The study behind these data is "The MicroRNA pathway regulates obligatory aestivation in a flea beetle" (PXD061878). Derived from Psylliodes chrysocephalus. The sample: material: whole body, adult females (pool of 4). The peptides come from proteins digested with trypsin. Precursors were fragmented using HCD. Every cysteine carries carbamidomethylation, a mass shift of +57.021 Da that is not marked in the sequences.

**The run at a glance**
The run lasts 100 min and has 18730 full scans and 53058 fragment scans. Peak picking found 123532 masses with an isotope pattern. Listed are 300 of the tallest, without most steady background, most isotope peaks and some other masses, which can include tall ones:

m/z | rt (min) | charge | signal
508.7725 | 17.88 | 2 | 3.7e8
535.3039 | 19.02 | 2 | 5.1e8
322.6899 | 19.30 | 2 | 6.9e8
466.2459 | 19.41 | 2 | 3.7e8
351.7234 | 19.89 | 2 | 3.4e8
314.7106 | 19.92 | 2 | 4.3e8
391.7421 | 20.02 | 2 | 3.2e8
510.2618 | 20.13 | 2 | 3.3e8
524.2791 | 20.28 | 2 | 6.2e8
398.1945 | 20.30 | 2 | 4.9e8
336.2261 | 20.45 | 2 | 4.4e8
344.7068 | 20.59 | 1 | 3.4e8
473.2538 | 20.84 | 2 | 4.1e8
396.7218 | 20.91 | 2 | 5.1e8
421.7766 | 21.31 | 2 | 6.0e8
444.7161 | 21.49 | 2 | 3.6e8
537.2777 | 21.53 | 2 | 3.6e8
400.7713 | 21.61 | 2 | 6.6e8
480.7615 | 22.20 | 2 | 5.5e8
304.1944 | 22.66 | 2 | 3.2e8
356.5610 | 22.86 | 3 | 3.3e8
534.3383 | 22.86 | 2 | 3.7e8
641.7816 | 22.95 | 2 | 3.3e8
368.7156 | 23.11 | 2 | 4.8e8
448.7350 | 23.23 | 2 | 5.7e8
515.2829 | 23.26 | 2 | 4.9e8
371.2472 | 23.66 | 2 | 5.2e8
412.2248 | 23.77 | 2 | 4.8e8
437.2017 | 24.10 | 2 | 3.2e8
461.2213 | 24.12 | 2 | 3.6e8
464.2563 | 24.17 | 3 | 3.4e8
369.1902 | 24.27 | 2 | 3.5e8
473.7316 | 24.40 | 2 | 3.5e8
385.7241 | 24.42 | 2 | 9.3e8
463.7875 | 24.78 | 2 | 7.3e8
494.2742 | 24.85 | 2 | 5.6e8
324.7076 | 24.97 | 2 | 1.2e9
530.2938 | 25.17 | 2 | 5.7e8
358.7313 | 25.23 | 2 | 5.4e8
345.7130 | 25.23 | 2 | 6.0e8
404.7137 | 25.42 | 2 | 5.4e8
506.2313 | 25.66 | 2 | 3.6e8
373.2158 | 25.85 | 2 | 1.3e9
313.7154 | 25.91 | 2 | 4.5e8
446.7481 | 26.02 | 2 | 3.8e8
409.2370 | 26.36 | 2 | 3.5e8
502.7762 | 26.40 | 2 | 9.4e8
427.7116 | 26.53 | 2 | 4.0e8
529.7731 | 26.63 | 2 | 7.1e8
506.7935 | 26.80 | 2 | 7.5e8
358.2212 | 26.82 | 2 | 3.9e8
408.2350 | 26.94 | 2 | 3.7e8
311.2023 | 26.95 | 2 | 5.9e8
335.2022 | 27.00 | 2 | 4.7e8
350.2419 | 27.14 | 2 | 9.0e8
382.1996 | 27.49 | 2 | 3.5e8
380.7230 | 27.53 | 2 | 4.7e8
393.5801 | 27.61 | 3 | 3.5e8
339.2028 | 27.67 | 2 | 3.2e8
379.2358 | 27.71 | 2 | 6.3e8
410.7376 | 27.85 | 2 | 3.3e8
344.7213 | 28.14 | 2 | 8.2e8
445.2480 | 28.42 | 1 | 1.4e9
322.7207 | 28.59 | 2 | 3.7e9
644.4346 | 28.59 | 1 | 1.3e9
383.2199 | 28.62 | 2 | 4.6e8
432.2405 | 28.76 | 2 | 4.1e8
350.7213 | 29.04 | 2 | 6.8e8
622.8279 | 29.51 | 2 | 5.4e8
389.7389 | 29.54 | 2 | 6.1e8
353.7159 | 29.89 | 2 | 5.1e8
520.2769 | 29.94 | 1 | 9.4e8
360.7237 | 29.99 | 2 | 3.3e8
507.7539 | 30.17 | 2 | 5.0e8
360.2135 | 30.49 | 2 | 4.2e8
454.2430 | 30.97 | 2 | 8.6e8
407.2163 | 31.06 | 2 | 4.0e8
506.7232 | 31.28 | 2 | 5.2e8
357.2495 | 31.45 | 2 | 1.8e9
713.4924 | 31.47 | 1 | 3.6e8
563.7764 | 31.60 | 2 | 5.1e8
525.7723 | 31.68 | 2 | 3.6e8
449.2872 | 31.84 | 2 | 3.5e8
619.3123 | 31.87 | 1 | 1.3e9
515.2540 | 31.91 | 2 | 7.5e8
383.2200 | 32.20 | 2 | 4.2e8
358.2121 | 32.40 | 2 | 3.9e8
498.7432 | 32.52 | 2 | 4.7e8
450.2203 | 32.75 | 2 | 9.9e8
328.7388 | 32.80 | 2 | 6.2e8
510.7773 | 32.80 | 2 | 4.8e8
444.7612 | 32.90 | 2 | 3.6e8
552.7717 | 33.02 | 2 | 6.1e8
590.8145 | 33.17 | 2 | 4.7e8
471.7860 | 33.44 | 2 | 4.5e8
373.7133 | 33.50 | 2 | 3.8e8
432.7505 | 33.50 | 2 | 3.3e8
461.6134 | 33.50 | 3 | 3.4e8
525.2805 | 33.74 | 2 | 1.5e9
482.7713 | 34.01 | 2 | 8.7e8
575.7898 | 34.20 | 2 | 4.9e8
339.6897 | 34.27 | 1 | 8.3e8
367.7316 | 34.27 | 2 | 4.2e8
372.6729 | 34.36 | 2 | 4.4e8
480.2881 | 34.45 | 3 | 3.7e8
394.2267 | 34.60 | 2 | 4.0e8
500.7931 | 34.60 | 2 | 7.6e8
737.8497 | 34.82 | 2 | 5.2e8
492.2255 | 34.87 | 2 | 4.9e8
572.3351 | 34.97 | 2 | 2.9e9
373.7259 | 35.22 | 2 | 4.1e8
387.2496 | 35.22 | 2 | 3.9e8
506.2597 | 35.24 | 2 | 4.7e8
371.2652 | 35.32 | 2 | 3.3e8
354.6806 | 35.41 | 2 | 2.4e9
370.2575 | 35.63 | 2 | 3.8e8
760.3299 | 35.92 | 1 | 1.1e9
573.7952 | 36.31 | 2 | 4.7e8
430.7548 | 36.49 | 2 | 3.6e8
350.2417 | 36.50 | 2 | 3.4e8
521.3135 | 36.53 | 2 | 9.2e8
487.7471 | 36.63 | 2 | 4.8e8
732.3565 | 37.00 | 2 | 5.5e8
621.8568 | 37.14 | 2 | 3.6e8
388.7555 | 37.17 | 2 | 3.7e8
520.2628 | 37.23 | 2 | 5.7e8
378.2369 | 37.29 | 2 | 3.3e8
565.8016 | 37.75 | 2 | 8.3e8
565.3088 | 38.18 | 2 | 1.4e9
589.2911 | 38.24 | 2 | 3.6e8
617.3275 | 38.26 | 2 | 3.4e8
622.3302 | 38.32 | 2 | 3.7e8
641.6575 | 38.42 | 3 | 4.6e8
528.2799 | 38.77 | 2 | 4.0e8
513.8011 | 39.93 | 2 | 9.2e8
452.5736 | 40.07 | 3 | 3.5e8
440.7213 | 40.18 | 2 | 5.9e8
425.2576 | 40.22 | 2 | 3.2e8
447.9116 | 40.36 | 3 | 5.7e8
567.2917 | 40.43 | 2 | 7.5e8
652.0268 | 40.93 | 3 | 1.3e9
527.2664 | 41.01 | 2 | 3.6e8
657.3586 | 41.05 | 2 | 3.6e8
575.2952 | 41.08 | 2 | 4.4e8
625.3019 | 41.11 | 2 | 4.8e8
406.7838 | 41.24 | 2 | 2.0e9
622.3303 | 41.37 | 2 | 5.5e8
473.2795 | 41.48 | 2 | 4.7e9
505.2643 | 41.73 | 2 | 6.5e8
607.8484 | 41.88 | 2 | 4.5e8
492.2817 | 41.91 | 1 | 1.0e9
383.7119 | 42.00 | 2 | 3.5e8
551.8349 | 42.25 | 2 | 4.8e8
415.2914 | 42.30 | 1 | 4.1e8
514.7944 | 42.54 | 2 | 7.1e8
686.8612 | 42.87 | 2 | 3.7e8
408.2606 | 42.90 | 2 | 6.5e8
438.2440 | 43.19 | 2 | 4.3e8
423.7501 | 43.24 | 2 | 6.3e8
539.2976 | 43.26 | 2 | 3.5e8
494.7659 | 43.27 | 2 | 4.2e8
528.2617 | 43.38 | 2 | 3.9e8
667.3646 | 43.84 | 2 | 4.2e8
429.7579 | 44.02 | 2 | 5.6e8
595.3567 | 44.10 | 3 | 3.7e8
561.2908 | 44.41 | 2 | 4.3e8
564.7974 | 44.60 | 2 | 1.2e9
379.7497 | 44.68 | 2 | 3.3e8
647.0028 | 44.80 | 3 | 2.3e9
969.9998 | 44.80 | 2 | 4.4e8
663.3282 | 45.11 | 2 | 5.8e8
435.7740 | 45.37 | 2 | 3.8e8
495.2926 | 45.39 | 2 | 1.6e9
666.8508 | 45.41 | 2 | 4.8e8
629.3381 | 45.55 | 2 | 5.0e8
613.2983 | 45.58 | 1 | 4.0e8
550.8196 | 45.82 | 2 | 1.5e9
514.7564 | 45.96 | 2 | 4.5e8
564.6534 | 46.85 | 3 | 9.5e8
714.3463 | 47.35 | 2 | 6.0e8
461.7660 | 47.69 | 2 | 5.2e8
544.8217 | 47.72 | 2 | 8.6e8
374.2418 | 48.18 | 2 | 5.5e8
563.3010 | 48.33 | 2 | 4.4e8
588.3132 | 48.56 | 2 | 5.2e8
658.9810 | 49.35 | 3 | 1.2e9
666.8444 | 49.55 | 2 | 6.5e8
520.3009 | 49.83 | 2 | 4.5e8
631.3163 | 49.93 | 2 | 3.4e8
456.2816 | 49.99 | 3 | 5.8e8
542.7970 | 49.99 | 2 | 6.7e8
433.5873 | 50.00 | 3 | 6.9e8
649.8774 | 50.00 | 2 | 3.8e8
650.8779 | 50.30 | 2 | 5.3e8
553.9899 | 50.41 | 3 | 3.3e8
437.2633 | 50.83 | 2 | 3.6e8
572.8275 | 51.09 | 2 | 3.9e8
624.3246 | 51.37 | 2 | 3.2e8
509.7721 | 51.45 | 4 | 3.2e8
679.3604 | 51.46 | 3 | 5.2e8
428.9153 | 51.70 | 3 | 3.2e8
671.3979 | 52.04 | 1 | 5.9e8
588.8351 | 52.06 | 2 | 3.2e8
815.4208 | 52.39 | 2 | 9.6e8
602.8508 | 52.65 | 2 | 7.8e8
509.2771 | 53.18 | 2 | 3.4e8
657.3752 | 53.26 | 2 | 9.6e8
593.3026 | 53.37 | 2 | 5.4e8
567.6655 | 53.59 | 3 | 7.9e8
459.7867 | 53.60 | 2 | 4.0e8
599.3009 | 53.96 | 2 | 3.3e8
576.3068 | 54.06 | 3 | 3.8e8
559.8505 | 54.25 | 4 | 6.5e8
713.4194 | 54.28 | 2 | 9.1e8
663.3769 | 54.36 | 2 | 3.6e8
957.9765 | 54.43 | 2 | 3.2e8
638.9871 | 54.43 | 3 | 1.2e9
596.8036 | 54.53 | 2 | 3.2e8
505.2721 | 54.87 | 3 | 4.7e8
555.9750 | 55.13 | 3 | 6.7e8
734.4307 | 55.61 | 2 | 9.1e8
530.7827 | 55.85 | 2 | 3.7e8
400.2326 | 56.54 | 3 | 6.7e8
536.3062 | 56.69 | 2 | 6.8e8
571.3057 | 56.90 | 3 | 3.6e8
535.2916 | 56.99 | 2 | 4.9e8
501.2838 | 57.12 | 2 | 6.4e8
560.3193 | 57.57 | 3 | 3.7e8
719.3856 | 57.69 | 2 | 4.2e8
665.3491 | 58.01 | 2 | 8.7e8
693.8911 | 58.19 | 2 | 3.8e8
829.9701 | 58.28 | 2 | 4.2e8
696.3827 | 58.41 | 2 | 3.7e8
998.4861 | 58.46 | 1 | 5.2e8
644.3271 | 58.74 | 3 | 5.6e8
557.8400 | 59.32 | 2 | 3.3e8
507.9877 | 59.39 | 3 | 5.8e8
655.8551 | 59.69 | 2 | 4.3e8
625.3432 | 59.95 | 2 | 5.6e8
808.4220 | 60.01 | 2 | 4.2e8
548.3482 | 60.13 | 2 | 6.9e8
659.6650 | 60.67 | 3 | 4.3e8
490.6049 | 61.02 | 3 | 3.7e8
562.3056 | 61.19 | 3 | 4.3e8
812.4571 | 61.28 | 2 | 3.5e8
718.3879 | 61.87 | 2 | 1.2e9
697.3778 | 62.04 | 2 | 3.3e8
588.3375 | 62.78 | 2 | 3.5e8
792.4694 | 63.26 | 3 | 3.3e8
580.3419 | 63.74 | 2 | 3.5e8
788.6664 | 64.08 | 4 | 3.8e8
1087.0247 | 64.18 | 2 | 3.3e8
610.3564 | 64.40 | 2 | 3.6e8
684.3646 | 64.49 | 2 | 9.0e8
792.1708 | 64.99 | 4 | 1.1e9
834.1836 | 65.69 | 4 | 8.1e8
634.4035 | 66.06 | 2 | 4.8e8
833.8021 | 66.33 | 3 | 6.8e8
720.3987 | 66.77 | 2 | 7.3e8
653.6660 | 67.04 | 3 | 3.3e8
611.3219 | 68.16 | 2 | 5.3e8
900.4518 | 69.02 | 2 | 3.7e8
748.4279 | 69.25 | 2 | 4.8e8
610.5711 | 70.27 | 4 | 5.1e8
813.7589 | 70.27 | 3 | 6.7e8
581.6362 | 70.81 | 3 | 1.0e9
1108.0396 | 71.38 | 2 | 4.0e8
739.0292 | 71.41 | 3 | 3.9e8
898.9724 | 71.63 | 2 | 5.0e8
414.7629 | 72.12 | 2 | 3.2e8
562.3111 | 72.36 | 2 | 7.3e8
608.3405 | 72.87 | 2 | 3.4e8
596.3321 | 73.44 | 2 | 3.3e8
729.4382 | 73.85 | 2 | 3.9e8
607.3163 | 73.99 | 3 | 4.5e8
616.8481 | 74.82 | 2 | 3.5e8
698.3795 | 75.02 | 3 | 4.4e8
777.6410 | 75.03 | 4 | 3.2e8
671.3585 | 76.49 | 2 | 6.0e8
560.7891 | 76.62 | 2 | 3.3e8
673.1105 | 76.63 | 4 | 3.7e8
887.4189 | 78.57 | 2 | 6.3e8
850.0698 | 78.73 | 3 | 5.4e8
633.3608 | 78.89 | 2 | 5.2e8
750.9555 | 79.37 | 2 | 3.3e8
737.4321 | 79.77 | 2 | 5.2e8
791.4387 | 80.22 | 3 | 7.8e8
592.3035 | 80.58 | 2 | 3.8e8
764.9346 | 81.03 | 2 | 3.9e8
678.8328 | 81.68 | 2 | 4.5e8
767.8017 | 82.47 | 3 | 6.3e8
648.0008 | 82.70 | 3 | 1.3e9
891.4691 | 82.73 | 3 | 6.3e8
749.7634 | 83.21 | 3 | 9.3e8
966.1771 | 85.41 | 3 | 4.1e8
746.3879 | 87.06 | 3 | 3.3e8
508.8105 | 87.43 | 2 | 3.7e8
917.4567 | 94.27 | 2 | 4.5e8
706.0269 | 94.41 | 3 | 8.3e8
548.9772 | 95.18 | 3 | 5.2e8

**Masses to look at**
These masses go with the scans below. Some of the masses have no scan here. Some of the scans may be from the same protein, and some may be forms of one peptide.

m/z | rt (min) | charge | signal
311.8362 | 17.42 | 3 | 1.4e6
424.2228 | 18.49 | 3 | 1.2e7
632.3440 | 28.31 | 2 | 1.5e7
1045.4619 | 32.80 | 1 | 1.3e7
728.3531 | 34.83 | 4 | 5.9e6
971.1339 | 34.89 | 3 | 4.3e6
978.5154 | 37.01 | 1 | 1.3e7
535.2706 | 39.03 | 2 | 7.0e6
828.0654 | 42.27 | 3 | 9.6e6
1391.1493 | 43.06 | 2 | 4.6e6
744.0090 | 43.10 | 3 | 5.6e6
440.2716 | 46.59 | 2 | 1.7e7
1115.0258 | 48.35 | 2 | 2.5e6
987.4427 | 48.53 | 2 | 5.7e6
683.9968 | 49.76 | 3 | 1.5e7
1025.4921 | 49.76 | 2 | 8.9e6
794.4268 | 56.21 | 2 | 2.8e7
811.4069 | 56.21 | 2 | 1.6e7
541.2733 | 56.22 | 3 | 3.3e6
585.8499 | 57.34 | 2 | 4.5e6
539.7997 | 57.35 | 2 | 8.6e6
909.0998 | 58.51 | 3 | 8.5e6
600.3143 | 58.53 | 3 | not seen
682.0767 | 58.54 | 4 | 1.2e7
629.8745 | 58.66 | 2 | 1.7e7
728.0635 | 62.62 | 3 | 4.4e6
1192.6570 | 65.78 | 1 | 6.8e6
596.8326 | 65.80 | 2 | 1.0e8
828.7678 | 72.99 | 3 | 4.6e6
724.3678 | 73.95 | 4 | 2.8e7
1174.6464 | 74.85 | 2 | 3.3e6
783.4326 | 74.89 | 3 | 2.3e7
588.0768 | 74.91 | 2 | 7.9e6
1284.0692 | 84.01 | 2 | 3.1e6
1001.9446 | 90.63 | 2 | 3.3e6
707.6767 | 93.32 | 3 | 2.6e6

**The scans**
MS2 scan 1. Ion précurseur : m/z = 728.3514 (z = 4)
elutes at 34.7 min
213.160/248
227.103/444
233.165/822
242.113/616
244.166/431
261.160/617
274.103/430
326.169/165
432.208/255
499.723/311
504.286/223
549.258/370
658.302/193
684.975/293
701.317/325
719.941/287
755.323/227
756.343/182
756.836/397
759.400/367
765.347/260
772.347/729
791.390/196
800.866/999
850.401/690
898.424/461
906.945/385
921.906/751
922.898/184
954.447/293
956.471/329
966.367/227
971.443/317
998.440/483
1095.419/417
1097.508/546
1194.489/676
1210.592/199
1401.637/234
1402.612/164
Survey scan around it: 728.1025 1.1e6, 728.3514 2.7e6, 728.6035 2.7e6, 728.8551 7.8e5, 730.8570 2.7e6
Assignments:
261.160  y2 +NK
791.390  y7
954.447  y8 +Y
1401.637  y12
701.317  y12²⁺
765.347  y13²⁺ +Q
800.866  y14²⁺ +A
850.401  y15²⁺ +V
906.945  y16²⁺ +I
956.471  y17²⁺ +V
432.208  b4
658.302  b6 +PE
772.347  b7 +N
998.440  b9 +PE
499.723  b9²⁺
1097.508  b10 +V
549.258  b10²⁺
1210.592  b11 +I
756.343  y13-H2O²⁺
756.836  y13-NH3²⁺
898.424  y16-NH3²⁺
755.323  b7-NH3
213.160  internal-VI
227.103  internal-PE
326.169  internal-PEV
Candidate sequences: {"KTSDPENPEVIVAQGNFEYTDKEGNK isolated at M+1": "90%"}
From: Uncharacterized protein (PSYICH_LOCUS5827, A0A9P0CQN0)

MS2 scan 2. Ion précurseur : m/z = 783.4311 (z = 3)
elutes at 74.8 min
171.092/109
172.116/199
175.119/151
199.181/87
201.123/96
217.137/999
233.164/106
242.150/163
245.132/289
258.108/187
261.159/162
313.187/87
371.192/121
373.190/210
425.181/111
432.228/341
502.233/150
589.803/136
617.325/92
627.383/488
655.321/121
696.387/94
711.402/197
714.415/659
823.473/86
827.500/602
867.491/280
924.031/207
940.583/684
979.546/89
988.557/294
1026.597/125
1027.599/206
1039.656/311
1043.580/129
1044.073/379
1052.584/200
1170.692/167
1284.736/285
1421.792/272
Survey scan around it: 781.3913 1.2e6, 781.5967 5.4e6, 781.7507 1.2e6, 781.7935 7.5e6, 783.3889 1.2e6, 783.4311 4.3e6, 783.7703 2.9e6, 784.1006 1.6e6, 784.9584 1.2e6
Assignments:
175.119  y1 +R
627.383  y5
714.415  y6 +S
827.500  y7 +I
940.583  y8 +I
1039.656  y9 +V
1170.692  y10 +M
1284.736  y11 +N
1421.792  y12 +H
711.402  y12²⁺
867.491  y15²⁺ +AQI
924.031  y16²⁺ +L
988.557  y17²⁺ +E
1052.584  y18²⁺ +Q
245.132  b2 +ML
373.190  b3 +Q
502.233  b4 +E
589.803  b10²⁺
655.321  b11²⁺ +M
979.546  y17-H2O²⁺
1043.580  y18-H2O²⁺
1044.073  y18-NH3²⁺
217.137  a2
201.123  internal-IS
242.150  internal-LQ
258.108  internal-QE
313.187  internal-LAQ
371.192  internal-LQE
Candidate sequences: {"MLQELAQIHNMVIISPILER": "99%"}
From: Beta-ureidopropionase (PSYICH_LOCUS4799, A0A9P0G6J3)

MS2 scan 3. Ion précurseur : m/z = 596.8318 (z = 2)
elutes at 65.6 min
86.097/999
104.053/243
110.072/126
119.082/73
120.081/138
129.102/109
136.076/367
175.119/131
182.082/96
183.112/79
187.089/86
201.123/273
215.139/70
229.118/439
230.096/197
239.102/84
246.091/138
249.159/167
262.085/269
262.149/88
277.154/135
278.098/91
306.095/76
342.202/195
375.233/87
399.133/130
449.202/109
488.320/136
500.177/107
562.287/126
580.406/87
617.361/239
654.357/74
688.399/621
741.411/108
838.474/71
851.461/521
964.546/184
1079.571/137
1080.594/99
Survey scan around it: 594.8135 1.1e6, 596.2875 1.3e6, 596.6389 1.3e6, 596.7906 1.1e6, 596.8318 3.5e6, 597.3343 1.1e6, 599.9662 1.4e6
Assignments:
175.119  y1 +R
262.149  y2 +S
375.233  y3 +L
488.320  y4 +L
617.361  y5 +E
688.399  y6 +A
851.461  y7 +Y
964.546  y8 +L
1079.571  y9 +D
229.118  b2 +LD
342.202  b3 +L
201.123  a2
249.159  internal-LY-CO
277.154  internal-LY
86.097  imm(L/I)
136.076  imm(Y)
Candidate sequences: {"LDLYAELLSR": "99%"}
From: Beta-ureidopropionase (PSYICH_LOCUS4799, A0A9P0G6J3)

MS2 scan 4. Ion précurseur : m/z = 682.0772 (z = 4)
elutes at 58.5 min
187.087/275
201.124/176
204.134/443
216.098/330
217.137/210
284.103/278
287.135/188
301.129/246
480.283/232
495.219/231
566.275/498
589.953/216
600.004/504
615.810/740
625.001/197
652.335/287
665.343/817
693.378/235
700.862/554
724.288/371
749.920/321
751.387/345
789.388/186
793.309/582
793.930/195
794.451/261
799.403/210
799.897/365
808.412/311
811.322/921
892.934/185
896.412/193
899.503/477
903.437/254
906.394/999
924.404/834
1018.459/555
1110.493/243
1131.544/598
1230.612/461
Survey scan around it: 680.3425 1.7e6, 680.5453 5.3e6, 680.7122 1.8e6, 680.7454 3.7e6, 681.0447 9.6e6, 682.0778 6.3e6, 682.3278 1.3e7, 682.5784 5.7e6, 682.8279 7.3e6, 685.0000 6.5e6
Assignments:
204.134  y2 +GK
480.283  y4 +YL
652.335  y6 +GD
789.388  y7 +H
903.437  y8 +N
1018.459  y9 +D
1131.544  y10 +I
566.275  y10²⁺
1230.612  y11 +V
615.810  y11²⁺
665.343  y12²⁺ +V
700.862  y13²⁺ +A
751.387  y14²⁺ +T
808.412  y15²⁺ +N
495.219  b4
724.288  b6 +ND
811.322  b7 +S
924.404  b8 +I
1110.493  b9 +W
799.403  y15-H2O²⁺
799.897  y15-NH3²⁺
892.934  y16-NH3²⁺
793.309  b7-H2O
906.394  b8-H2O
896.412  a8
201.124  internal-SI
216.098  internal-NT
287.135  internal-NTA
301.129  internal-WN
Candidate sequences: {"DEIHNDSIWNTAVVIDNHGDYLGK": "99%"}
From: Beta-ureidopropionase (PSYICH_LOCUS4799, A0A9P0G6J3)

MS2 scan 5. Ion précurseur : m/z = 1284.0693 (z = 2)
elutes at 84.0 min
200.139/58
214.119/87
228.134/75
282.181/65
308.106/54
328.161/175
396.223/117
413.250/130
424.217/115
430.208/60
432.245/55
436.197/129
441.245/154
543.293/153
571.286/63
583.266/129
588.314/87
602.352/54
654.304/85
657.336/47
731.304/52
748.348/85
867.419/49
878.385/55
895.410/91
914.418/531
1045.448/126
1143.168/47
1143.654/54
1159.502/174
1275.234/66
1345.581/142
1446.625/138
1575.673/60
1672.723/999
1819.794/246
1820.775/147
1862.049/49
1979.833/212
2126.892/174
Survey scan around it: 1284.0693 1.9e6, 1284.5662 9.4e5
Assignments:
436.197  y3 +CTR
583.266  y4 +F
654.304  y5 +A
914.418  y7 +PY
1159.502  y9 +NM
1345.581  y10 +W
1446.625  y11 +T
1575.673  y12 +E
1672.723  y13 +P
1819.794  y14 +F
1979.833  y15 +C
2126.892  y16 +F
214.119  b3 +GGV
328.161  b4 +N
441.245  b5 +I
588.314  b6 +F
748.348  b7 +C
895.410  b8 +F
424.217  b5-NH3
571.286  b6-NH3
878.385  b8-NH3
413.250  a5
867.419  a8
200.139  internal-NI-CO
228.134  internal-NI
308.106  internal-FC
Candidate sequences: {"GGVNIFCFPETWNMPYAFCTR": "99%"}
From: Beta-ureidopropionase (PSYICH_LOCUS4799, A0A9P0G6J3)

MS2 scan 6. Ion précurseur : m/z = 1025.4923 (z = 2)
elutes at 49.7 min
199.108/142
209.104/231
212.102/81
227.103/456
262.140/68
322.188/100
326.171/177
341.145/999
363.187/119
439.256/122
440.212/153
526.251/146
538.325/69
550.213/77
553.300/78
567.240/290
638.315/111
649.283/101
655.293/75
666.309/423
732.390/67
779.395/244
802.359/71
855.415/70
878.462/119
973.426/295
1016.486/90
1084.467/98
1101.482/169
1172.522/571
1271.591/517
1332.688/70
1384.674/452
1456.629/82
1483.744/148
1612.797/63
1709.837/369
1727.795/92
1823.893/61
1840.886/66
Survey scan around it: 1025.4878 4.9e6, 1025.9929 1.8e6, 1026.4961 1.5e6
Assignments:
262.140  y2 +DK
363.187  y3 +T
526.251  y4 +Y
655.293  y5 +E
802.359  y6 +F
973.426  y8 +GN
1101.482  y9 +Q
1172.522  y10 +A
1271.591  y11 +V
1384.674  y12 +I
1483.744  y13 +V
1612.797  y14 +E
1709.837  y15 +P
855.415  y15²⁺
1823.893  y16 +N
227.103  b2 +PE
341.145  b3 +N
567.240  b5 +PE
666.309  b6 +V
779.395  b7 +I
878.462  b8 +V
1084.467  y9-NH3
550.213  b5-NH3
649.283  b6-NH3
199.108  a2
638.315  a6
1016.486  prec-H2O²⁺
212.102  internal-NP
326.171  internal-PEV
439.256  internal-PEVI
440.212  internal-NPEV
538.325  internal-PEVIV
Candidate sequences: {"PENPEVIVAQGNFEYTDK": "99%"}
From: Uncharacterized protein (PSYICH_LOCUS5827, A0A9P0CQN0)

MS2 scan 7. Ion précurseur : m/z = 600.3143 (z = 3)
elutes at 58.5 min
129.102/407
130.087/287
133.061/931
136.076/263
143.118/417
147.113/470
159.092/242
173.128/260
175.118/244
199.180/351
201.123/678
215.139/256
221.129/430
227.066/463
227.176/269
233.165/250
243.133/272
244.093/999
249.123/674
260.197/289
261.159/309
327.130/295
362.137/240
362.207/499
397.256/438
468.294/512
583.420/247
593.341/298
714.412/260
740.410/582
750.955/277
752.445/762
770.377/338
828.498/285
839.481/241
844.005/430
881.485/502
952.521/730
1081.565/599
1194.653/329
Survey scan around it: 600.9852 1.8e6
Assignments:
147.113  y1 +K
260.197  y2 +I
397.256  y3 +H
468.294  y4 +A
752.445  y7 +GNI
881.485  y8 +E
952.521  y9 +A
1081.565  y10 +E
1194.653  y11 +L
244.093  b2 +DQ
770.377  b14²⁺
129.102  y1-H2O
130.087  y1-NH3
227.066  b2-NH3
327.130  b3-H2O
199.180  internal-LL-CO
215.139  internal-LE-CO
221.129  internal-TF-CO
227.176  internal-LL
233.165  internal-FL-CO
243.133  internal-LE
249.123  internal-TF
261.159  internal-FL
362.207  internal-TFL
Candidate sequences: {"DQTFLLEAEGNIAHIK": "99%"}
From: DE-cadherin (PSYICH_LOCUS4514, A0A9P0GA18)

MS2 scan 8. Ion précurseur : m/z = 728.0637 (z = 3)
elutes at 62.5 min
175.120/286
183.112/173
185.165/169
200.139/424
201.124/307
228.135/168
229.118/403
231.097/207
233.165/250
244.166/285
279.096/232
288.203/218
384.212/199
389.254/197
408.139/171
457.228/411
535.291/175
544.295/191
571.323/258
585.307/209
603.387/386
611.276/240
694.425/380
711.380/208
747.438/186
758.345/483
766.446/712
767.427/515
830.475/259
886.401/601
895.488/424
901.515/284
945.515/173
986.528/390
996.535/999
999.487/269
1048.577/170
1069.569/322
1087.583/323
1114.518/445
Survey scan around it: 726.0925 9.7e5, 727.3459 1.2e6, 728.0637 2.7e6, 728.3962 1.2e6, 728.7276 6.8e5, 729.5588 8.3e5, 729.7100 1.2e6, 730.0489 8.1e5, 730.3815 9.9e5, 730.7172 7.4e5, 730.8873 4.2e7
Assignments:
175.120  y1 +R
288.203  y2 +I
389.254  y3 +T
603.387  y5 +TL
766.446  y6 +Y
895.488  y7 +E
996.535  y8 +T
694.425  b6
986.528  b8 +YE
1087.583  b9 +T
544.295  b9²⁺
1069.569  b9-H2O
535.291  b9-H2O²⁺
585.307  b10-NH3²⁺
185.165  a2
183.112  internal-TV-H2O
201.124  internal-TV
229.118  internal-LD
231.097  internal-ET
279.096  internal-DY
408.139  internal-DYE
Candidate sequences: {"LVRPLDYETVTEYTLTIR": "99%"}
From: DE-cadherin (PSYICH_LOCUS4514, A0A9P0GA18)

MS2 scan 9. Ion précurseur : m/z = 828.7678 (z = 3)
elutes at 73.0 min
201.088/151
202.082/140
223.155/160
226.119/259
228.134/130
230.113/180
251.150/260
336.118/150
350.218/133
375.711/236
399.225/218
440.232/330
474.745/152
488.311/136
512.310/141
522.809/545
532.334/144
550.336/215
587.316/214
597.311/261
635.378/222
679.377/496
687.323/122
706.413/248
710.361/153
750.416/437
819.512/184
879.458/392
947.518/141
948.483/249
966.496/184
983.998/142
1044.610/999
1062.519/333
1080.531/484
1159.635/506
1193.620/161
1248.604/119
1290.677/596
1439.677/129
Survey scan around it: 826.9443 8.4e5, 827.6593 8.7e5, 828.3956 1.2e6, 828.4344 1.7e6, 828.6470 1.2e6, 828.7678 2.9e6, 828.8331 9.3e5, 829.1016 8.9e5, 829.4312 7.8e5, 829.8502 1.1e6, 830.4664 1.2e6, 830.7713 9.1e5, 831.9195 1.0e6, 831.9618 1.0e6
Assignments:
488.311  y4
635.378  y5 +F
706.413  y6 +A
1044.610  y9 +PQL
522.809  y9²⁺
1159.635  y10 +D
1290.677  y11 +M
251.150  b2 +HI
350.218  b3 +V
550.336  b5 +TV
679.377  b6 +E
750.416  b7 +A
375.711  b7²⁺
879.458  b8 +E
440.232  b8²⁺
966.496  b9 +S
1080.531  b10 +N
1193.620  b11 +I
597.311  b11²⁺
1439.677  b13 +MD
948.483  b9-H2O
474.745  b9-H2O²⁺
1062.519  b10-H2O
223.155  a2
201.088  internal-EA
202.082  internal-SN
226.119  internal-PQ
228.134  internal-NI
Candidate sequences: {"HIVTVEAESNIMDPQLAFELVK isolated at M+1": "99%"}
From: DE-cadherin (PSYICH_LOCUS4514, A0A9P0GA18)

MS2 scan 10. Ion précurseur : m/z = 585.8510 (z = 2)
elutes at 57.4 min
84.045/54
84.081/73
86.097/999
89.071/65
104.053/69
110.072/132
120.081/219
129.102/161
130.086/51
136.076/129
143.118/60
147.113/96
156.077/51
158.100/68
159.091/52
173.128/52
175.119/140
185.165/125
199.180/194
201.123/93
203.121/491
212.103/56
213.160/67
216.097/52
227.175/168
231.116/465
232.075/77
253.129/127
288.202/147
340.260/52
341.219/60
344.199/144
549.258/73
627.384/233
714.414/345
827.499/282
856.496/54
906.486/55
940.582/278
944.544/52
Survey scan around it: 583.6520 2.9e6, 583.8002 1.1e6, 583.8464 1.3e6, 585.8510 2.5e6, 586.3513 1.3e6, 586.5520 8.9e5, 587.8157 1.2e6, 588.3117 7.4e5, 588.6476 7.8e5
Compared with scan 2, the neutral mass is about 1177.58 Da lighter. Shared peaks include scan 2's y1, y5, y6, y7 and y8.
Assignments:
175.119  y1 +R
627.384  y5
714.414  y6 +S
827.499  y7 +I
940.582  y8 +I
231.116  b2 +MV
344.199  b3 +I
203.121  a2
173.128  internal-IS-CO
185.165  internal-VI-CO
199.180  internal-II-CO
201.123  internal-IS
213.160  internal-VI
227.175  internal-II
84.045  imm(E-H2O)
86.097  imm(L/I)
104.053  imm(M)
Candidate sequences: {"MVIISPILER": "99%"}
From: Beta-ureidopropionase (PSYICH_LOCUS4799, A0A9P0G6J3)

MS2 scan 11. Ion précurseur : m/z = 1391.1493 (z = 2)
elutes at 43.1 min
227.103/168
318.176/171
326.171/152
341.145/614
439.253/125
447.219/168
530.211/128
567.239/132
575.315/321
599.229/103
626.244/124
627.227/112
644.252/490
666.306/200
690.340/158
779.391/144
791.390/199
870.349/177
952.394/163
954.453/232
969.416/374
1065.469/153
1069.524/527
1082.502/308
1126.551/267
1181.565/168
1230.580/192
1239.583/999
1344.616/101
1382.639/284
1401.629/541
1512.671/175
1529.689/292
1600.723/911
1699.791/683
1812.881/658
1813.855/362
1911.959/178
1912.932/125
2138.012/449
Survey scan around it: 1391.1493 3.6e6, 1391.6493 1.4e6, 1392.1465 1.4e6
Assignments:
318.176  y3 +GNK
447.219  y4 +E
575.315  y5 +K
690.340  y6 +D
791.390  y7 +T
954.453  y8 +Y
1344.616  y11 +NFE
1401.629  y12 +G
1529.689  y13 +Q
1600.723  y14 +A
1699.791  y15 +V
1812.881  y16 +I
1911.959  y17 +V
1069.524  y19²⁺ +PE
1126.551  y20²⁺ +N
1239.583  y22²⁺ +PE
530.211  b5
644.252  b6 +N
870.349  b8 +PE
969.416  b9 +V
1082.502  b10 +I
1181.565  b11 +V
1512.671  y13-NH3
626.244  b6-H2O
627.227  b6-NH3
952.394  b9-NH3
1065.469  b10-NH3
1382.639  prec-NH3²⁺
227.103  internal-PE
326.171  internal-PEV
341.145  internal-PEN
439.253  internal-PEVI
567.239  internal-PENPE
666.306  internal-PENPEV
Candidate sequences: {"TSDPENPEVIVAQGNFEYTDKEGNK": "99%"}
From: Uncharacterized protein (PSYICH_LOCUS5827, A0A9P0CQN0)

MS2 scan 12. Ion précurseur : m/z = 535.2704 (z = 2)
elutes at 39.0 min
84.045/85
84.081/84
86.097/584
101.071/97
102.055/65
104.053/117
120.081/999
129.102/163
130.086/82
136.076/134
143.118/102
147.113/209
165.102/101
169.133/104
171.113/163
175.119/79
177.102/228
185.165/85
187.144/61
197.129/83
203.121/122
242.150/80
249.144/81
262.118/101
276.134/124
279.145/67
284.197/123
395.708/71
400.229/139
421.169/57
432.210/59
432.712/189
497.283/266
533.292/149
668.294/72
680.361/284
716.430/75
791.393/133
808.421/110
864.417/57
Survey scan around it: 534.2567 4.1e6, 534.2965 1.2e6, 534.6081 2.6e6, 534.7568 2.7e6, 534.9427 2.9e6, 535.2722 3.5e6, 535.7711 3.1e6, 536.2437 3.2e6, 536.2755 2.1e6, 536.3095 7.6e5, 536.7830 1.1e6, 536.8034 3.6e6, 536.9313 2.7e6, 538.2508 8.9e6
Assignments:
147.113  y1 +K
533.292  y5
680.361  y6 +F
808.421  y7 +Q
262.118  b3 +GGF
129.102  y1-H2O
130.086  y1-NH3
791.393  y7-NH3
395.708  y7-H2O²⁺
276.134  internal-FQ
421.169  internal-FSDA
84.045  imm(Q-NH3)
84.081  imm(K-NH3)
86.097  imm(L/I)
101.071  imm(Q)
120.081  imm(F)
Candidate sequences: {"GGFQFSDAIK": "90%"}
From: Torsin (PSYICH_LOCUS9608, A0A9P0D169)

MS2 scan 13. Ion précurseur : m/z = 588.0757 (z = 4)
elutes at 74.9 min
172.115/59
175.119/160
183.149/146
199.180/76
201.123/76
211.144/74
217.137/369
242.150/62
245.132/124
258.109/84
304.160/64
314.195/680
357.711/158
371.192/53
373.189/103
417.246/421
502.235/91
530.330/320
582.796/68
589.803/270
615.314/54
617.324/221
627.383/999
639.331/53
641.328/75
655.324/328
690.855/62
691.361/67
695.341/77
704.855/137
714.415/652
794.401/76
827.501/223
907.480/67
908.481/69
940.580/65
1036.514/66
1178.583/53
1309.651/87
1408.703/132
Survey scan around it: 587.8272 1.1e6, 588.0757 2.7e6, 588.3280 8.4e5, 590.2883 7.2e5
Assignments:
175.119  y1 +R
304.160  y2 +E
417.246  y3 +L
530.330  y4 +I
627.383  y5 +P
314.195  y5²⁺
714.415  y6 +S
357.711  y6²⁺
827.501  y7 +I
940.580  y8 +I
245.132  b2 +ML
373.189  b3 +Q
502.235  b4 +E
615.314  b5 +L
589.803  b10²⁺
1309.651  b11 +M
655.324  b11²⁺
1408.703  b12 +V
704.855  b12²⁺
217.137  a2
183.149  internal-PI-CO
201.123  internal-IS
211.144  internal-PI
242.150  internal-LQ
258.109  internal-QE
371.192  internal-LQE
Candidate sequences: {"MLQELAQIHNMVIISPILER isolated at M+1": "99%"}
From: Beta-ureidopropionase (PSYICH_LOCUS4799, A0A9P0G6J3)

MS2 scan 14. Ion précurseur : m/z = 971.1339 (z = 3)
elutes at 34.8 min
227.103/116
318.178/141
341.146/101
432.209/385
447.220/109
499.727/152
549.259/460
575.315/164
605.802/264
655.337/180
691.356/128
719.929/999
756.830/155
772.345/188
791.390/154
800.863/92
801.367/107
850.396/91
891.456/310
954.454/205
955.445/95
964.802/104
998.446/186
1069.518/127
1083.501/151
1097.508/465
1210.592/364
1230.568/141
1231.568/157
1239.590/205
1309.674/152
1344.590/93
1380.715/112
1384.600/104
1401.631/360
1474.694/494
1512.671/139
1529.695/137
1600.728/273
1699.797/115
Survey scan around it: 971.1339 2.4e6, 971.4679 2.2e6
Assignments:
318.178  y3 +GNK
447.220  y4 +E
575.315  y5 +K
791.390  y7 +TD
954.454  y8 +Y
1083.501  y9 +E
1230.568  y10 +F
1344.590  y11 +N
1401.631  y12 +G
1529.695  y13 +Q
1600.728  y14 +A
800.863  y14²⁺
1699.797  y15 +V
850.396  y15²⁺
1069.518  y19²⁺
1239.590  y22²⁺ +PEN
432.209  b4
772.345  b7 +PEN
998.446  b9 +PE
499.727  b9²⁺
1097.508  b10 +V
549.259  b10²⁺
1210.592  b11 +I
605.802  b11²⁺
1309.674  b12 +V
655.337  b12²⁺
1380.715  b13 +A
1384.600  y12-NH3
1512.671  y13-NH3
756.830  y13-NH3²⁺
964.802  prec-NH3³⁺
227.103  internal-PE
341.146  internal-PEN
801.367  y14²⁺+i
1231.568  y10+i
Candidate sequences: {"KTSDPENPEVIVAQGNFEYTDKEGNK isolated at M+2": "99%"}
From: Uncharacterized protein (PSYICH_LOCUS5827, A0A9P0CQN0)

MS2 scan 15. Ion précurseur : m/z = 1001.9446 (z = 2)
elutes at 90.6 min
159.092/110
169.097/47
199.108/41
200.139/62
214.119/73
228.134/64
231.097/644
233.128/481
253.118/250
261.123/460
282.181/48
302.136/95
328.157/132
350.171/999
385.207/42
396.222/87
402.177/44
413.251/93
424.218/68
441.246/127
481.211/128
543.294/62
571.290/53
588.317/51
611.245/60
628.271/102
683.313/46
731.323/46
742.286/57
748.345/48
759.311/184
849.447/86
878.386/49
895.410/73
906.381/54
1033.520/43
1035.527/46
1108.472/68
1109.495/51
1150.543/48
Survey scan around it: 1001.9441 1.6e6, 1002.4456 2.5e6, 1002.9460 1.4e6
Relative to scan 5, the neutral mass is about 564.25 Da lighter. The peaks in common include that scan's b3, b4, b5, b6, b7 and b8. Shifted by that mass: scan 5's y7 to 350.171 (y3 here), y13 to 1108.472 (y9 here).
Assignments:
253.118  y2 +YA
350.171  y3 +P
481.211  y4 +M
1108.472  y9
214.119  b3 +GGV
328.157  b4 +N
441.246  b5 +I
588.317  b6 +F
748.345  b7 +C
895.410  b8 +F
424.218  b5-NH3
571.290  b6-NH3
731.323  b7-NH3
878.386  b8-NH3
413.251  a5
200.139  internal-NI-CO
228.134  internal-NI
231.097  internal-ET
233.128  internal-PY-CO
261.123  internal-PY
402.177  internal-TWN
628.271  internal-PETWN
759.311  internal-PETWNM
159.092  imm(W)
Candidate sequences: {"GGVNIFCFPETWNMPYA": "99%"}
From: Beta-ureidopropionase (PSYICH_LOCUS4799, A0A9P0G6J3)

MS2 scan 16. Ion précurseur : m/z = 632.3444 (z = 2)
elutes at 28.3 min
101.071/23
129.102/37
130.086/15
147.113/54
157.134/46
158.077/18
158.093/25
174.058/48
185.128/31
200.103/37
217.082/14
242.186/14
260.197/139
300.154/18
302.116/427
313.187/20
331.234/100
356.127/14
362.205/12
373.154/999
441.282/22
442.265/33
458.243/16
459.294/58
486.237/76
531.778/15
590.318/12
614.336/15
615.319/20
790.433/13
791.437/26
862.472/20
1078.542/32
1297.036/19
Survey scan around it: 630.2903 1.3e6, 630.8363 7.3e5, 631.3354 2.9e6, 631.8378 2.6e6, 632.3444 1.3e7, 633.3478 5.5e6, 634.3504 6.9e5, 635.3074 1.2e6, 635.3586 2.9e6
Assignments:
147.113  y1 +K
362.205  y3 +QS
590.318  y5 +DI
790.433  y7 +SI
185.128  b2 +LA
300.154  b3 +D
129.102  y1-H2O
130.086  y1-NH3
157.134  a2
101.071  imm(Q)
791.437  y7+i
Candidate sequences: {"LADTASIDIQSK isolated at M+2": "80%"}
From: DE-cadherin (PSYICH_LOCUS4514, A0A9P0GA18), if the peptide is right

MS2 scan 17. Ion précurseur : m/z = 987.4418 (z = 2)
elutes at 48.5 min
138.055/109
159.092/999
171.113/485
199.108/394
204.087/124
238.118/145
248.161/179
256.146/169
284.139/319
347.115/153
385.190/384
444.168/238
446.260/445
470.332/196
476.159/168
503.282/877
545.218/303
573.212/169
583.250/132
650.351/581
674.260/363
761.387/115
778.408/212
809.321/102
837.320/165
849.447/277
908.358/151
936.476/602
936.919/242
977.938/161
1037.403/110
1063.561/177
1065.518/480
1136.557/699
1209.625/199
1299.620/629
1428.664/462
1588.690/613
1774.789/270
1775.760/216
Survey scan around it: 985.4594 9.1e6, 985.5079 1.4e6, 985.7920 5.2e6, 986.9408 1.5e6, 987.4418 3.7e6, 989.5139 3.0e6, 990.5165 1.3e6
Assignments:
248.161  y2 +TK
446.260  y4 +PT
503.282  y5 +G
650.351  y6 +F
778.408  y7 +Q
849.447  y8 +A
936.476  y9 +S
1065.518  y10 +E
1136.557  y11 +A
1299.620  y12 +Y
1428.664  y13 +E
1588.690  y14 +C
199.108  b2 +TP
385.190  b3 +W
545.218  b4 +C
674.260  b5 +E
837.320  b6 +Y
908.358  b7 +A
1037.403  b8 +E
761.387  y7-NH3
171.113  a2
977.938  prec-H2O²⁺
256.146  internal-PW-CO
284.139  internal-PW
347.115  internal-WC
444.168  internal-PWC
476.159  internal-WCE
573.212  internal-PWCE
159.092  imm(W)
Candidate sequences: {"TPWCEYAESAQFGPTTK isolated at M+1": "99%"}
From: Beta-ureidopropionase (PSYICH_LOCUS4799, A0A9P0G6J3)

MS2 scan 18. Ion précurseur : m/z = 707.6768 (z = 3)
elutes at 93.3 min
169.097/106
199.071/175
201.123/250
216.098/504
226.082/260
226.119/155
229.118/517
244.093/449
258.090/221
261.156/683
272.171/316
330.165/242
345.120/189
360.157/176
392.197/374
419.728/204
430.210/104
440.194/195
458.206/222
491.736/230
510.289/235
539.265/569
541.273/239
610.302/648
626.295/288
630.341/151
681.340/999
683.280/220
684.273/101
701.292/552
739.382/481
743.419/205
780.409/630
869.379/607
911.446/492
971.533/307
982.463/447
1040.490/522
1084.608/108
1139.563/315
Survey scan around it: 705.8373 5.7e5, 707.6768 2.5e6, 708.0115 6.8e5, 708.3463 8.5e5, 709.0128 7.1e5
Assignments:
261.156  y2 +NK
392.197  y3 +M
539.265  y4 +F
610.302  y5 +A
681.340  y6 +A
780.409  y7 +V
911.446  y8 +M
1040.490  y9 +E
1139.563  y10 +V
244.093  b2 +NE
701.292  b6
869.379  b8 +PA
982.463  b9 +I
226.082  b2-H2O
683.280  b6-H2O
684.273  b6-NH3
216.098  a2
169.097  internal-PA
201.123  internal-SL
229.118  internal-VE
258.090  internal-PC
345.120  internal-PCS
360.157  internal-VEM
458.206  internal-PCSL
510.289  internal-PAIVE
626.295  internal-PCSLPA
Candidate sequences: {"NEPCSLPAIVEMVAAFMNK": "99%"}
From: Deoxyribonuclease TATDN1 (PSYICH_LOCUS10682, A0A9P0CXC6)

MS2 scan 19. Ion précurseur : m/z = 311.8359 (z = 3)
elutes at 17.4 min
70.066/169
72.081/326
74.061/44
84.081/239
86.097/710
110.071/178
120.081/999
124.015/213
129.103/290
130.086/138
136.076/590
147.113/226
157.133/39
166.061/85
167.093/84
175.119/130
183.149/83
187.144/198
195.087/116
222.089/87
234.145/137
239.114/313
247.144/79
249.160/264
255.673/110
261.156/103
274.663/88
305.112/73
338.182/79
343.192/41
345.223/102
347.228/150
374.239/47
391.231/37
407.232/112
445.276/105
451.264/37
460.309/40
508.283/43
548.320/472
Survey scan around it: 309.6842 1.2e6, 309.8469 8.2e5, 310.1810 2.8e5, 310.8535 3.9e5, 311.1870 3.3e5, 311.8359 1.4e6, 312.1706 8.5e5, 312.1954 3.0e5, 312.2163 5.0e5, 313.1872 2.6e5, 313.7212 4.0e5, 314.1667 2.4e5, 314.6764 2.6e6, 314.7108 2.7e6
Assignments:
175.119  y1 +R
338.182  y2 +Y
451.264  y3 +I
548.320  y4 +P
274.663  y4²⁺
343.192  y5²⁺ +H
239.114  internal-TH
70.066  imm(P)
74.061  imm(T)
86.097  imm(L/I)
110.071  imm(H)
120.081  imm(F)
136.076  imm(Y)
Candidate sequences: {"FTHPIYR": "99%"}
From: DE-cadherin (PSYICH_LOCUS4514, A0A9P0GA18)

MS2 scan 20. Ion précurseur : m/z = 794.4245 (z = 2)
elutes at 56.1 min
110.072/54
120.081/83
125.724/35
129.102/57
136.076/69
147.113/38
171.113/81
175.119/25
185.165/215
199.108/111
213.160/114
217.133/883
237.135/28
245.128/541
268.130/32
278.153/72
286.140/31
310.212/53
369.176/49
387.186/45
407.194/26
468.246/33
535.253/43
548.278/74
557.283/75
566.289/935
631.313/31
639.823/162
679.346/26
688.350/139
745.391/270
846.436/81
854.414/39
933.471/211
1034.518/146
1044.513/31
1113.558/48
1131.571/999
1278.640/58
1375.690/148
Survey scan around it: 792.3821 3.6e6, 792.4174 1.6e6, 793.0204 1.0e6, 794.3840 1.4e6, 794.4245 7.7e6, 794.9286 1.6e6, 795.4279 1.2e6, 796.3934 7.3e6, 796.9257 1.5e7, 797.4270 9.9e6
Assignments:
147.113  y1 +K
278.153  y2 +M
407.194  y3 +E
535.253  y4 +Q
745.391  y6 +PI
846.436  y7 +T
933.471  y8 +S
1034.518  y9 +T
1131.571  y10 +P
566.289  y10²⁺
1278.640  y11 +F
639.823  y11²⁺
1375.690  y12 +P
688.350  y12²⁺
213.160  b2 +LV
310.212  b3 +P
129.102  y1-H2O
631.313  y5-NH3
1113.558  y10-H2O
557.283  y10-H2O²⁺
679.346  y12-H2O²⁺
185.165  a2
171.113  internal-PT-CO
199.108  internal-PT
217.133  internal-PF-CO
245.128  internal-PF
268.130  internal-PTS-H2O
286.140  internal-PTS
387.186  internal-PTST
468.246  internal-PIQE
120.081  imm(F)
Candidate sequences: {"LVPFPTSTPIQEMK": "99%"}
From: Beta-ureidopropionase (PSYICH_LOCUS4799, A0A9P0G6J3)

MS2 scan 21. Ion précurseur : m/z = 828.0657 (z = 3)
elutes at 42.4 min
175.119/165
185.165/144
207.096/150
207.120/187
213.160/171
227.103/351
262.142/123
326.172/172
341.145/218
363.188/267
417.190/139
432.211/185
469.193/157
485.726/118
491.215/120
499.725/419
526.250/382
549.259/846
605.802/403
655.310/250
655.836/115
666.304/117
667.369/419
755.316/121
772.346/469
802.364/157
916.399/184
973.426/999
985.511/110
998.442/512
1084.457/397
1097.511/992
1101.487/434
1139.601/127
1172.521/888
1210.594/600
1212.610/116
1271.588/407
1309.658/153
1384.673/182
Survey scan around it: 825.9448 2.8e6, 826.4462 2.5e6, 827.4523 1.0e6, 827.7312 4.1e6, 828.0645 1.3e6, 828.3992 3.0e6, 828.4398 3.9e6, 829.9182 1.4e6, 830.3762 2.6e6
Assignments:
262.142  y2 +DK
363.188  y3 +T
526.250  y4 +Y
802.364  y6 +FE
916.399  y7 +N
973.426  y8 +G
1101.487  y9 +Q
1172.521  y10 +A
1271.588  y11 +V
1384.673  y12 +I
432.211  b4
772.346  b7 +PEN
998.442  b9 +PE
499.725  b9²⁺
1097.511  b10 +V
549.259  b10²⁺
1210.594  b11 +I
605.802  b11²⁺
1309.658  b12 +V
1084.457  y9-NH3
755.316  b7-NH3
491.215  b9-NH3²⁺
185.165  internal-VI-CO
213.160  internal-VI
227.103  internal-PE
326.172  internal-PEV
341.145  internal-PEN
666.304  internal-PENPEV
Candidate sequences: {"KTSDPENPEVIVAQGNFEYTDK isolated at M+1": "99%"}
From: Uncharacterized protein (PSYICH_LOCUS5827, A0A9P0CQN0)

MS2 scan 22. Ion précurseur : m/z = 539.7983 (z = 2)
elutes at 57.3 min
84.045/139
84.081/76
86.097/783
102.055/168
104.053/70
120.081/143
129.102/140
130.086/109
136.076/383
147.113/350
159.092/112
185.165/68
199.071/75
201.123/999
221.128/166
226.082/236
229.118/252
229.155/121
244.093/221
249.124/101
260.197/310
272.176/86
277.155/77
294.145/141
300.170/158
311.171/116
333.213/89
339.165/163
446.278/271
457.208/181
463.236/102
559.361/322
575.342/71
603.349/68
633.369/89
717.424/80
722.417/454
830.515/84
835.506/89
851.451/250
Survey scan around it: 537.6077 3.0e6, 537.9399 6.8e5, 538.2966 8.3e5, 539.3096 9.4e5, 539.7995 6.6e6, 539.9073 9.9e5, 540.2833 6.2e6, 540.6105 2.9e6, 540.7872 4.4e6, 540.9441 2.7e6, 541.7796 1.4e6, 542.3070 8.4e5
Assignments:
147.113  y1 +K
260.197  y2 +L
446.278  y3 +W
559.361  y4 +L
722.417  y5 +Y
835.506  y6 +L
244.093  b2 +EN
129.102  y1-H2O
130.086  y1-NH3
226.082  b2-H2O
339.165  b3-H2O
102.055  a1
272.176  internal-LW-CO
277.155  internal-LY
300.170  internal-LW
463.236  internal-YLW
84.045  imm(E-H2O)
84.081  imm(K-NH3)
86.097  imm(L/I)
136.076  imm(Y)
159.092  imm(W)
Candidate sequences: {"ENLYLWLK": "99%"}
From: Torsin (PSYICH_LOCUS9608, A0A9P0D169)

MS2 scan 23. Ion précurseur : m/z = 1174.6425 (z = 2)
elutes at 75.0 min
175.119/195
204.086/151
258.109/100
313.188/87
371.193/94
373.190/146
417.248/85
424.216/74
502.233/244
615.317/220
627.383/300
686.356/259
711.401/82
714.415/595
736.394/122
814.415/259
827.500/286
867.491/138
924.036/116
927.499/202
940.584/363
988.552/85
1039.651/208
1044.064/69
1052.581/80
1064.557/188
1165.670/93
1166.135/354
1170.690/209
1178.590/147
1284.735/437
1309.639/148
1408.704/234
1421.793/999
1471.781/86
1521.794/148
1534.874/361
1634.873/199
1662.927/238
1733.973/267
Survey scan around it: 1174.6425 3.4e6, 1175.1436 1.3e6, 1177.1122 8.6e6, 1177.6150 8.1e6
Same neutral mass as scan 2, in a different charge state and at about the same time. The peaks in common include scan 2's y10, y11, y12, y12²⁺, y15²⁺, y16²⁺, y17²⁺ and y18²⁺.
Assignments:
175.119  y1 +R
417.248  y3 +LE
627.383  y5 +PI
714.415  y6 +S
827.500  y7 +I
940.584  y8 +I
1039.651  y9 +V
1170.690  y10 +M
1284.735  y11 +N
1421.793  y12 +H
711.401  y12²⁺
1534.874  y13 +I
1662.927  y14 +Q
1733.973  y15 +A
867.491  y15²⁺
924.036  y16²⁺ +L
988.552  y17²⁺ +E
1052.581  y18²⁺ +Q
373.190  b3 +MLQ
502.233  b4 +E
615.317  b5 +L
686.356  b6 +A
814.415  b7 +Q
927.499  b8 +I
1064.557  b9 +H
1178.590  b10 +N
1309.639  b11 +M
1408.704  b12 +V
1521.794  b13 +I
1634.873  b14 +I
1044.064  y18-NH3²⁺
1166.135  prec-NH3²⁺
258.109  internal-QE
313.188  internal-LAQ
371.193  internal-LQE
Candidate sequences: {"MLQELAQIHNMVIISPILER": "99%"}
From: Beta-ureidopropionase (PSYICH_LOCUS4799, A0A9P0G6J3)

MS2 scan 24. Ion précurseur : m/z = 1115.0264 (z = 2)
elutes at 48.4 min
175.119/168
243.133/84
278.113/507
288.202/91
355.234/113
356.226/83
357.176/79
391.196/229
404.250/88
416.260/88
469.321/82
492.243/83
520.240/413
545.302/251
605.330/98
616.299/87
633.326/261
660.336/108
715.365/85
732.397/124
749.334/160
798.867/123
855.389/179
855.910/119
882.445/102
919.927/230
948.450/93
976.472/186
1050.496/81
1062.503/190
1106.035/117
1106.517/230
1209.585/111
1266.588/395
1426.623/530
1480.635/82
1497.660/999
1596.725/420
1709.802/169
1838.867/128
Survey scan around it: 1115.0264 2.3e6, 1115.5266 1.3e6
Assignments:
175.119  y1 +R
288.202  y2 +L
416.260  y3 +Q
545.302  y4 +E
660.336  y5 +D
948.450  y7 +CK
1062.503  y8 +N
1209.585  y9 +F
1266.588  y10 +G
1426.623  y11 +C
1497.660  y12 +A
749.334  y12²⁺
1596.725  y13 +V
798.867  y13²⁺
1709.802  y14 +L
1838.867  y15 +E
919.927  y15²⁺
976.472  y16²⁺ +I
278.113  b2 +YN
391.196  b3 +I
520.240  b4 +E
633.326  b5 +L
732.397  b6 +V
1480.635  y12-NH3
616.299  b5-NH3
715.365  b6-NH3
492.243  a4
605.330  a5
1106.035  prec-H2O²⁺
1106.517  prec-NH3²⁺
243.133  internal-IE
357.176  internal-NIE
Candidate sequences: {"YNIELVACGFNCKDEQLR": "99%"}
From: Beta-ureidopropionase (PSYICH_LOCUS4799, A0A9P0G6J3)

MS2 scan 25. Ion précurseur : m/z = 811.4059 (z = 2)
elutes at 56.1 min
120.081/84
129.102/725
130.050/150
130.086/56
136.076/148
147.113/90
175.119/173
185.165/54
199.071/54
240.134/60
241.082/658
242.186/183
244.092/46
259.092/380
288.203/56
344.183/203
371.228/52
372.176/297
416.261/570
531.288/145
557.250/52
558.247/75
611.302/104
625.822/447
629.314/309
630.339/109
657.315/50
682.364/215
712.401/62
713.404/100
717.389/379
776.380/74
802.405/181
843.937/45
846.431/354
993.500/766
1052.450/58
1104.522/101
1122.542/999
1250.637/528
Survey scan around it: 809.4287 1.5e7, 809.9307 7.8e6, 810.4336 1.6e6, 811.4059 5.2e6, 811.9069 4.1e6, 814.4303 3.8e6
Assignments:
175.119  y1 +R
288.203  y2 +L
416.261  y4 +GA
531.288  y5 +D
717.389  y7 +SV
846.431  y8 +E
993.500  y9 +F
1122.542  y10 +E
1250.637  y11 +K
625.822  y11²⁺
682.364  y12²⁺ +I
130.050  b1 +(+42.01)-S
259.092  b2 +E
372.176  b3 +I
629.314  b5 +KE
776.380  b6 +F
1104.522  y10-H2O
241.082  b2-H2O
611.302  b5-H2O
344.183  a3
802.405  prec-H2O²⁺
242.186  internal-IK
244.092  internal-DGA
371.228  internal-EIK
120.081  imm(F)
Candidate sequences: {"(+42.01)-SEIKEFESVDGALR": "99%"}
From: Beta-ureidopropionase (PSYICH_LOCUS4799, A0A9P0G6J3)

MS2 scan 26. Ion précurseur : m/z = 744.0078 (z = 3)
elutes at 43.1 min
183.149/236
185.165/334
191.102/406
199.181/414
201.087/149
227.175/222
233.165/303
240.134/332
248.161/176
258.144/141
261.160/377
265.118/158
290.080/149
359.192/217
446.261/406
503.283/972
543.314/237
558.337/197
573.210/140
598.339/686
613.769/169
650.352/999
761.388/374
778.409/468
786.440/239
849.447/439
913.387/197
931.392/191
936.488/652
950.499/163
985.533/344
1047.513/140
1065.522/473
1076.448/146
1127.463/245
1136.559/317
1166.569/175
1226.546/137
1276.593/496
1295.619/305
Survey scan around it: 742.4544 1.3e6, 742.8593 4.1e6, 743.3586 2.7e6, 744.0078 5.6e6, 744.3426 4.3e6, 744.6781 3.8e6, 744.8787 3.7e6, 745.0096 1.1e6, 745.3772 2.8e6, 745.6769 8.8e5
Assignments:
248.161  y2 +TK
446.261  y4 +PT
503.283  y5 +G
650.352  y6 +F
778.409  y7 +Q
849.447  y8 +A
1065.522  y10 +ES
1136.559  y11 +A
258.144  b2 +EK
359.192  b3 +T
931.392  b7
761.388  y7-NH3
1047.513  y10-H2O
240.134  b2-H2O
913.387  b7-H2O
1076.448  b8-H2O
201.087  internal-AE
290.080  internal-CE
573.210  internal-PWCE
Candidate sequences: {"EKTPWCEYAESAQFGPTTK": "99%"}
From: Beta-ureidopropionase (PSYICH_LOCUS4799, A0A9P0G6J3)

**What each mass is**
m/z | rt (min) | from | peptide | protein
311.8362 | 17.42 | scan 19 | FTHPIYR | DE-cadherin (A0A9P0GA18)
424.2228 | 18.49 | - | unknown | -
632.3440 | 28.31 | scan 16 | LADTASIDIQSK isolated at M+2 (uncertain) | DE-cadherin (A0A9P0GA18), if the peptide is right
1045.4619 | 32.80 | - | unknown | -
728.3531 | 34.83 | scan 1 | KTSDPENPEVIVAQGNFEYTDKEGNK isolated at M+1 | Uncharacterized protein (A0A9P0CQN0)
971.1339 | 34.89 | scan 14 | KTSDPENPEVIVAQGNFEYTDKEGNK isolated at M+2 | Uncharacterized protein (A0A9P0CQN0)
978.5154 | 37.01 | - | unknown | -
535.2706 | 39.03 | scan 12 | GGFQFSDAIK | Torsin (A0A9P0D169)
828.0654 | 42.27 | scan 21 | KTSDPENPEVIVAQGNFEYTDK isolated at M+1 | Uncharacterized protein (A0A9P0CQN0)
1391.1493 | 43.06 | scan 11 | TSDPENPEVIVAQGNFEYTDKEGNK | Uncharacterized protein (A0A9P0CQN0)
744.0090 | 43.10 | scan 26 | EKTPWCEYAESAQFGPTTK | Beta-ureidopropionase (A0A9P0G6J3)
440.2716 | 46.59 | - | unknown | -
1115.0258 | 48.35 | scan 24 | YNIELVACGFNCKDEQLR | Beta-ureidopropionase (A0A9P0G6J3)
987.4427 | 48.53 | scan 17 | TPWCEYAESAQFGPTTK isolated at M+1 | Beta-ureidopropionase (A0A9P0G6J3)
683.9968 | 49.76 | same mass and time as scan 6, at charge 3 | PENPEVIVAQGNFEYTDK | Uncharacterized protein (A0A9P0CQN0)
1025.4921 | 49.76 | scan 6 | PENPEVIVAQGNFEYTDK | Uncharacterized protein (A0A9P0CQN0)
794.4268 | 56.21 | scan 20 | LVPFPTSTPIQEMK | Beta-ureidopropionase (A0A9P0G6J3)
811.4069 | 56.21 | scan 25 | (+42.01)-SEIKEFESVDGALR | Beta-ureidopropionase (A0A9P0G6J3)
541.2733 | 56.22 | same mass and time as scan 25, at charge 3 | (+42.01)-SEIKEFESVDGALR | Beta-ureidopropionase (A0A9P0G6J3)
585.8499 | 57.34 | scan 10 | MVIISPILER | Beta-ureidopropionase (A0A9P0G6J3)
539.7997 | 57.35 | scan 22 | ENLYLWLK | Torsin (A0A9P0D169)
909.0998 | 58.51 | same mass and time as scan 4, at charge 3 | DEIHNDSIWNTAVVIDNHGDYLGK | Beta-ureidopropionase (A0A9P0G6J3)
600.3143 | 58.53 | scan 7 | DQTFLLEAEGNIAHIK | DE-cadherin (A0A9P0GA18)
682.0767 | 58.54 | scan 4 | DEIHNDSIWNTAVVIDNHGDYLGK | Beta-ureidopropionase (A0A9P0G6J3)
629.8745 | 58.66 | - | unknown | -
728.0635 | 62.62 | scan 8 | LVRPLDYETVTEYTLTIR | DE-cadherin (A0A9P0GA18)
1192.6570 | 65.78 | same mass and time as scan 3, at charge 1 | LDLYAELLSR | Beta-ureidopropionase (A0A9P0G6J3)
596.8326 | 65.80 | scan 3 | LDLYAELLSR | Beta-ureidopropionase (A0A9P0G6J3)
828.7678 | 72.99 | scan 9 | HIVTVEAESNIMDPQLAFELVK isolated at M+1 | DE-cadherin (A0A9P0GA18)
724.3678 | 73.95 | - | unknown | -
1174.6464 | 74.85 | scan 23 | MLQELAQIHNMVIISPILER | Beta-ureidopropionase (A0A9P0G6J3)
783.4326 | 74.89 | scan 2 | MLQELAQIHNMVIISPILER | Beta-ureidopropionase (A0A9P0G6J3)
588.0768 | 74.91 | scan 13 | MLQELAQIHNMVIISPILER isolated at M+1 | Beta-ureidopropionase (A0A9P0G6J3)
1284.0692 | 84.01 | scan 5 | GGVNIFCFPETWNMPYAFCTR | Beta-ureidopropionase (A0A9P0G6J3)
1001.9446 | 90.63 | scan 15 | GGVNIFCFPETWNMPYA | Beta-ureidopropionase (A0A9P0G6J3)
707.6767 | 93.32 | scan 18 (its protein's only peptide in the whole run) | NEPCSLPAIVEMVAAFMNK | Deoxyribonuclease TATDN1 (A0A9P0CXC6) (rests on one peptide)

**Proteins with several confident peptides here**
- Scans 1, 6, 11, 14 and 21: 4 peptides of Uncharacterized protein (PSYICH_LOCUS5827, A0A9P0CQN0). These scans cover residues 61-86 of its 137 residues.
- Scans 2, 3, 4, 5, 10, 13, 15, 17, 20, 23, 24, 25 and 26: 11 peptides of Beta-ureidopropionase (PSYICH_LOCUS4799, A0A9P0G6J3). These scans cover residues 2-15, 50-67, 81-94, 111-194 and 361-370 of its 385 residues.
- Scans 7, 8, 9 and 19: 4 peptides of DE-cadherin (PSYICH_LOCUS4514, A0A9P0GA18). These scans cover residues 297-318, 327-360 and 497-503 of its 1472 residues. Scan 16 may belong here too.
- Scans 12 and 22: 2 peptides of Torsin (PSYICH_LOCUS9608, A0A9P0D169). These scans cover residues 135-142 and 235-244 of its 328 residues.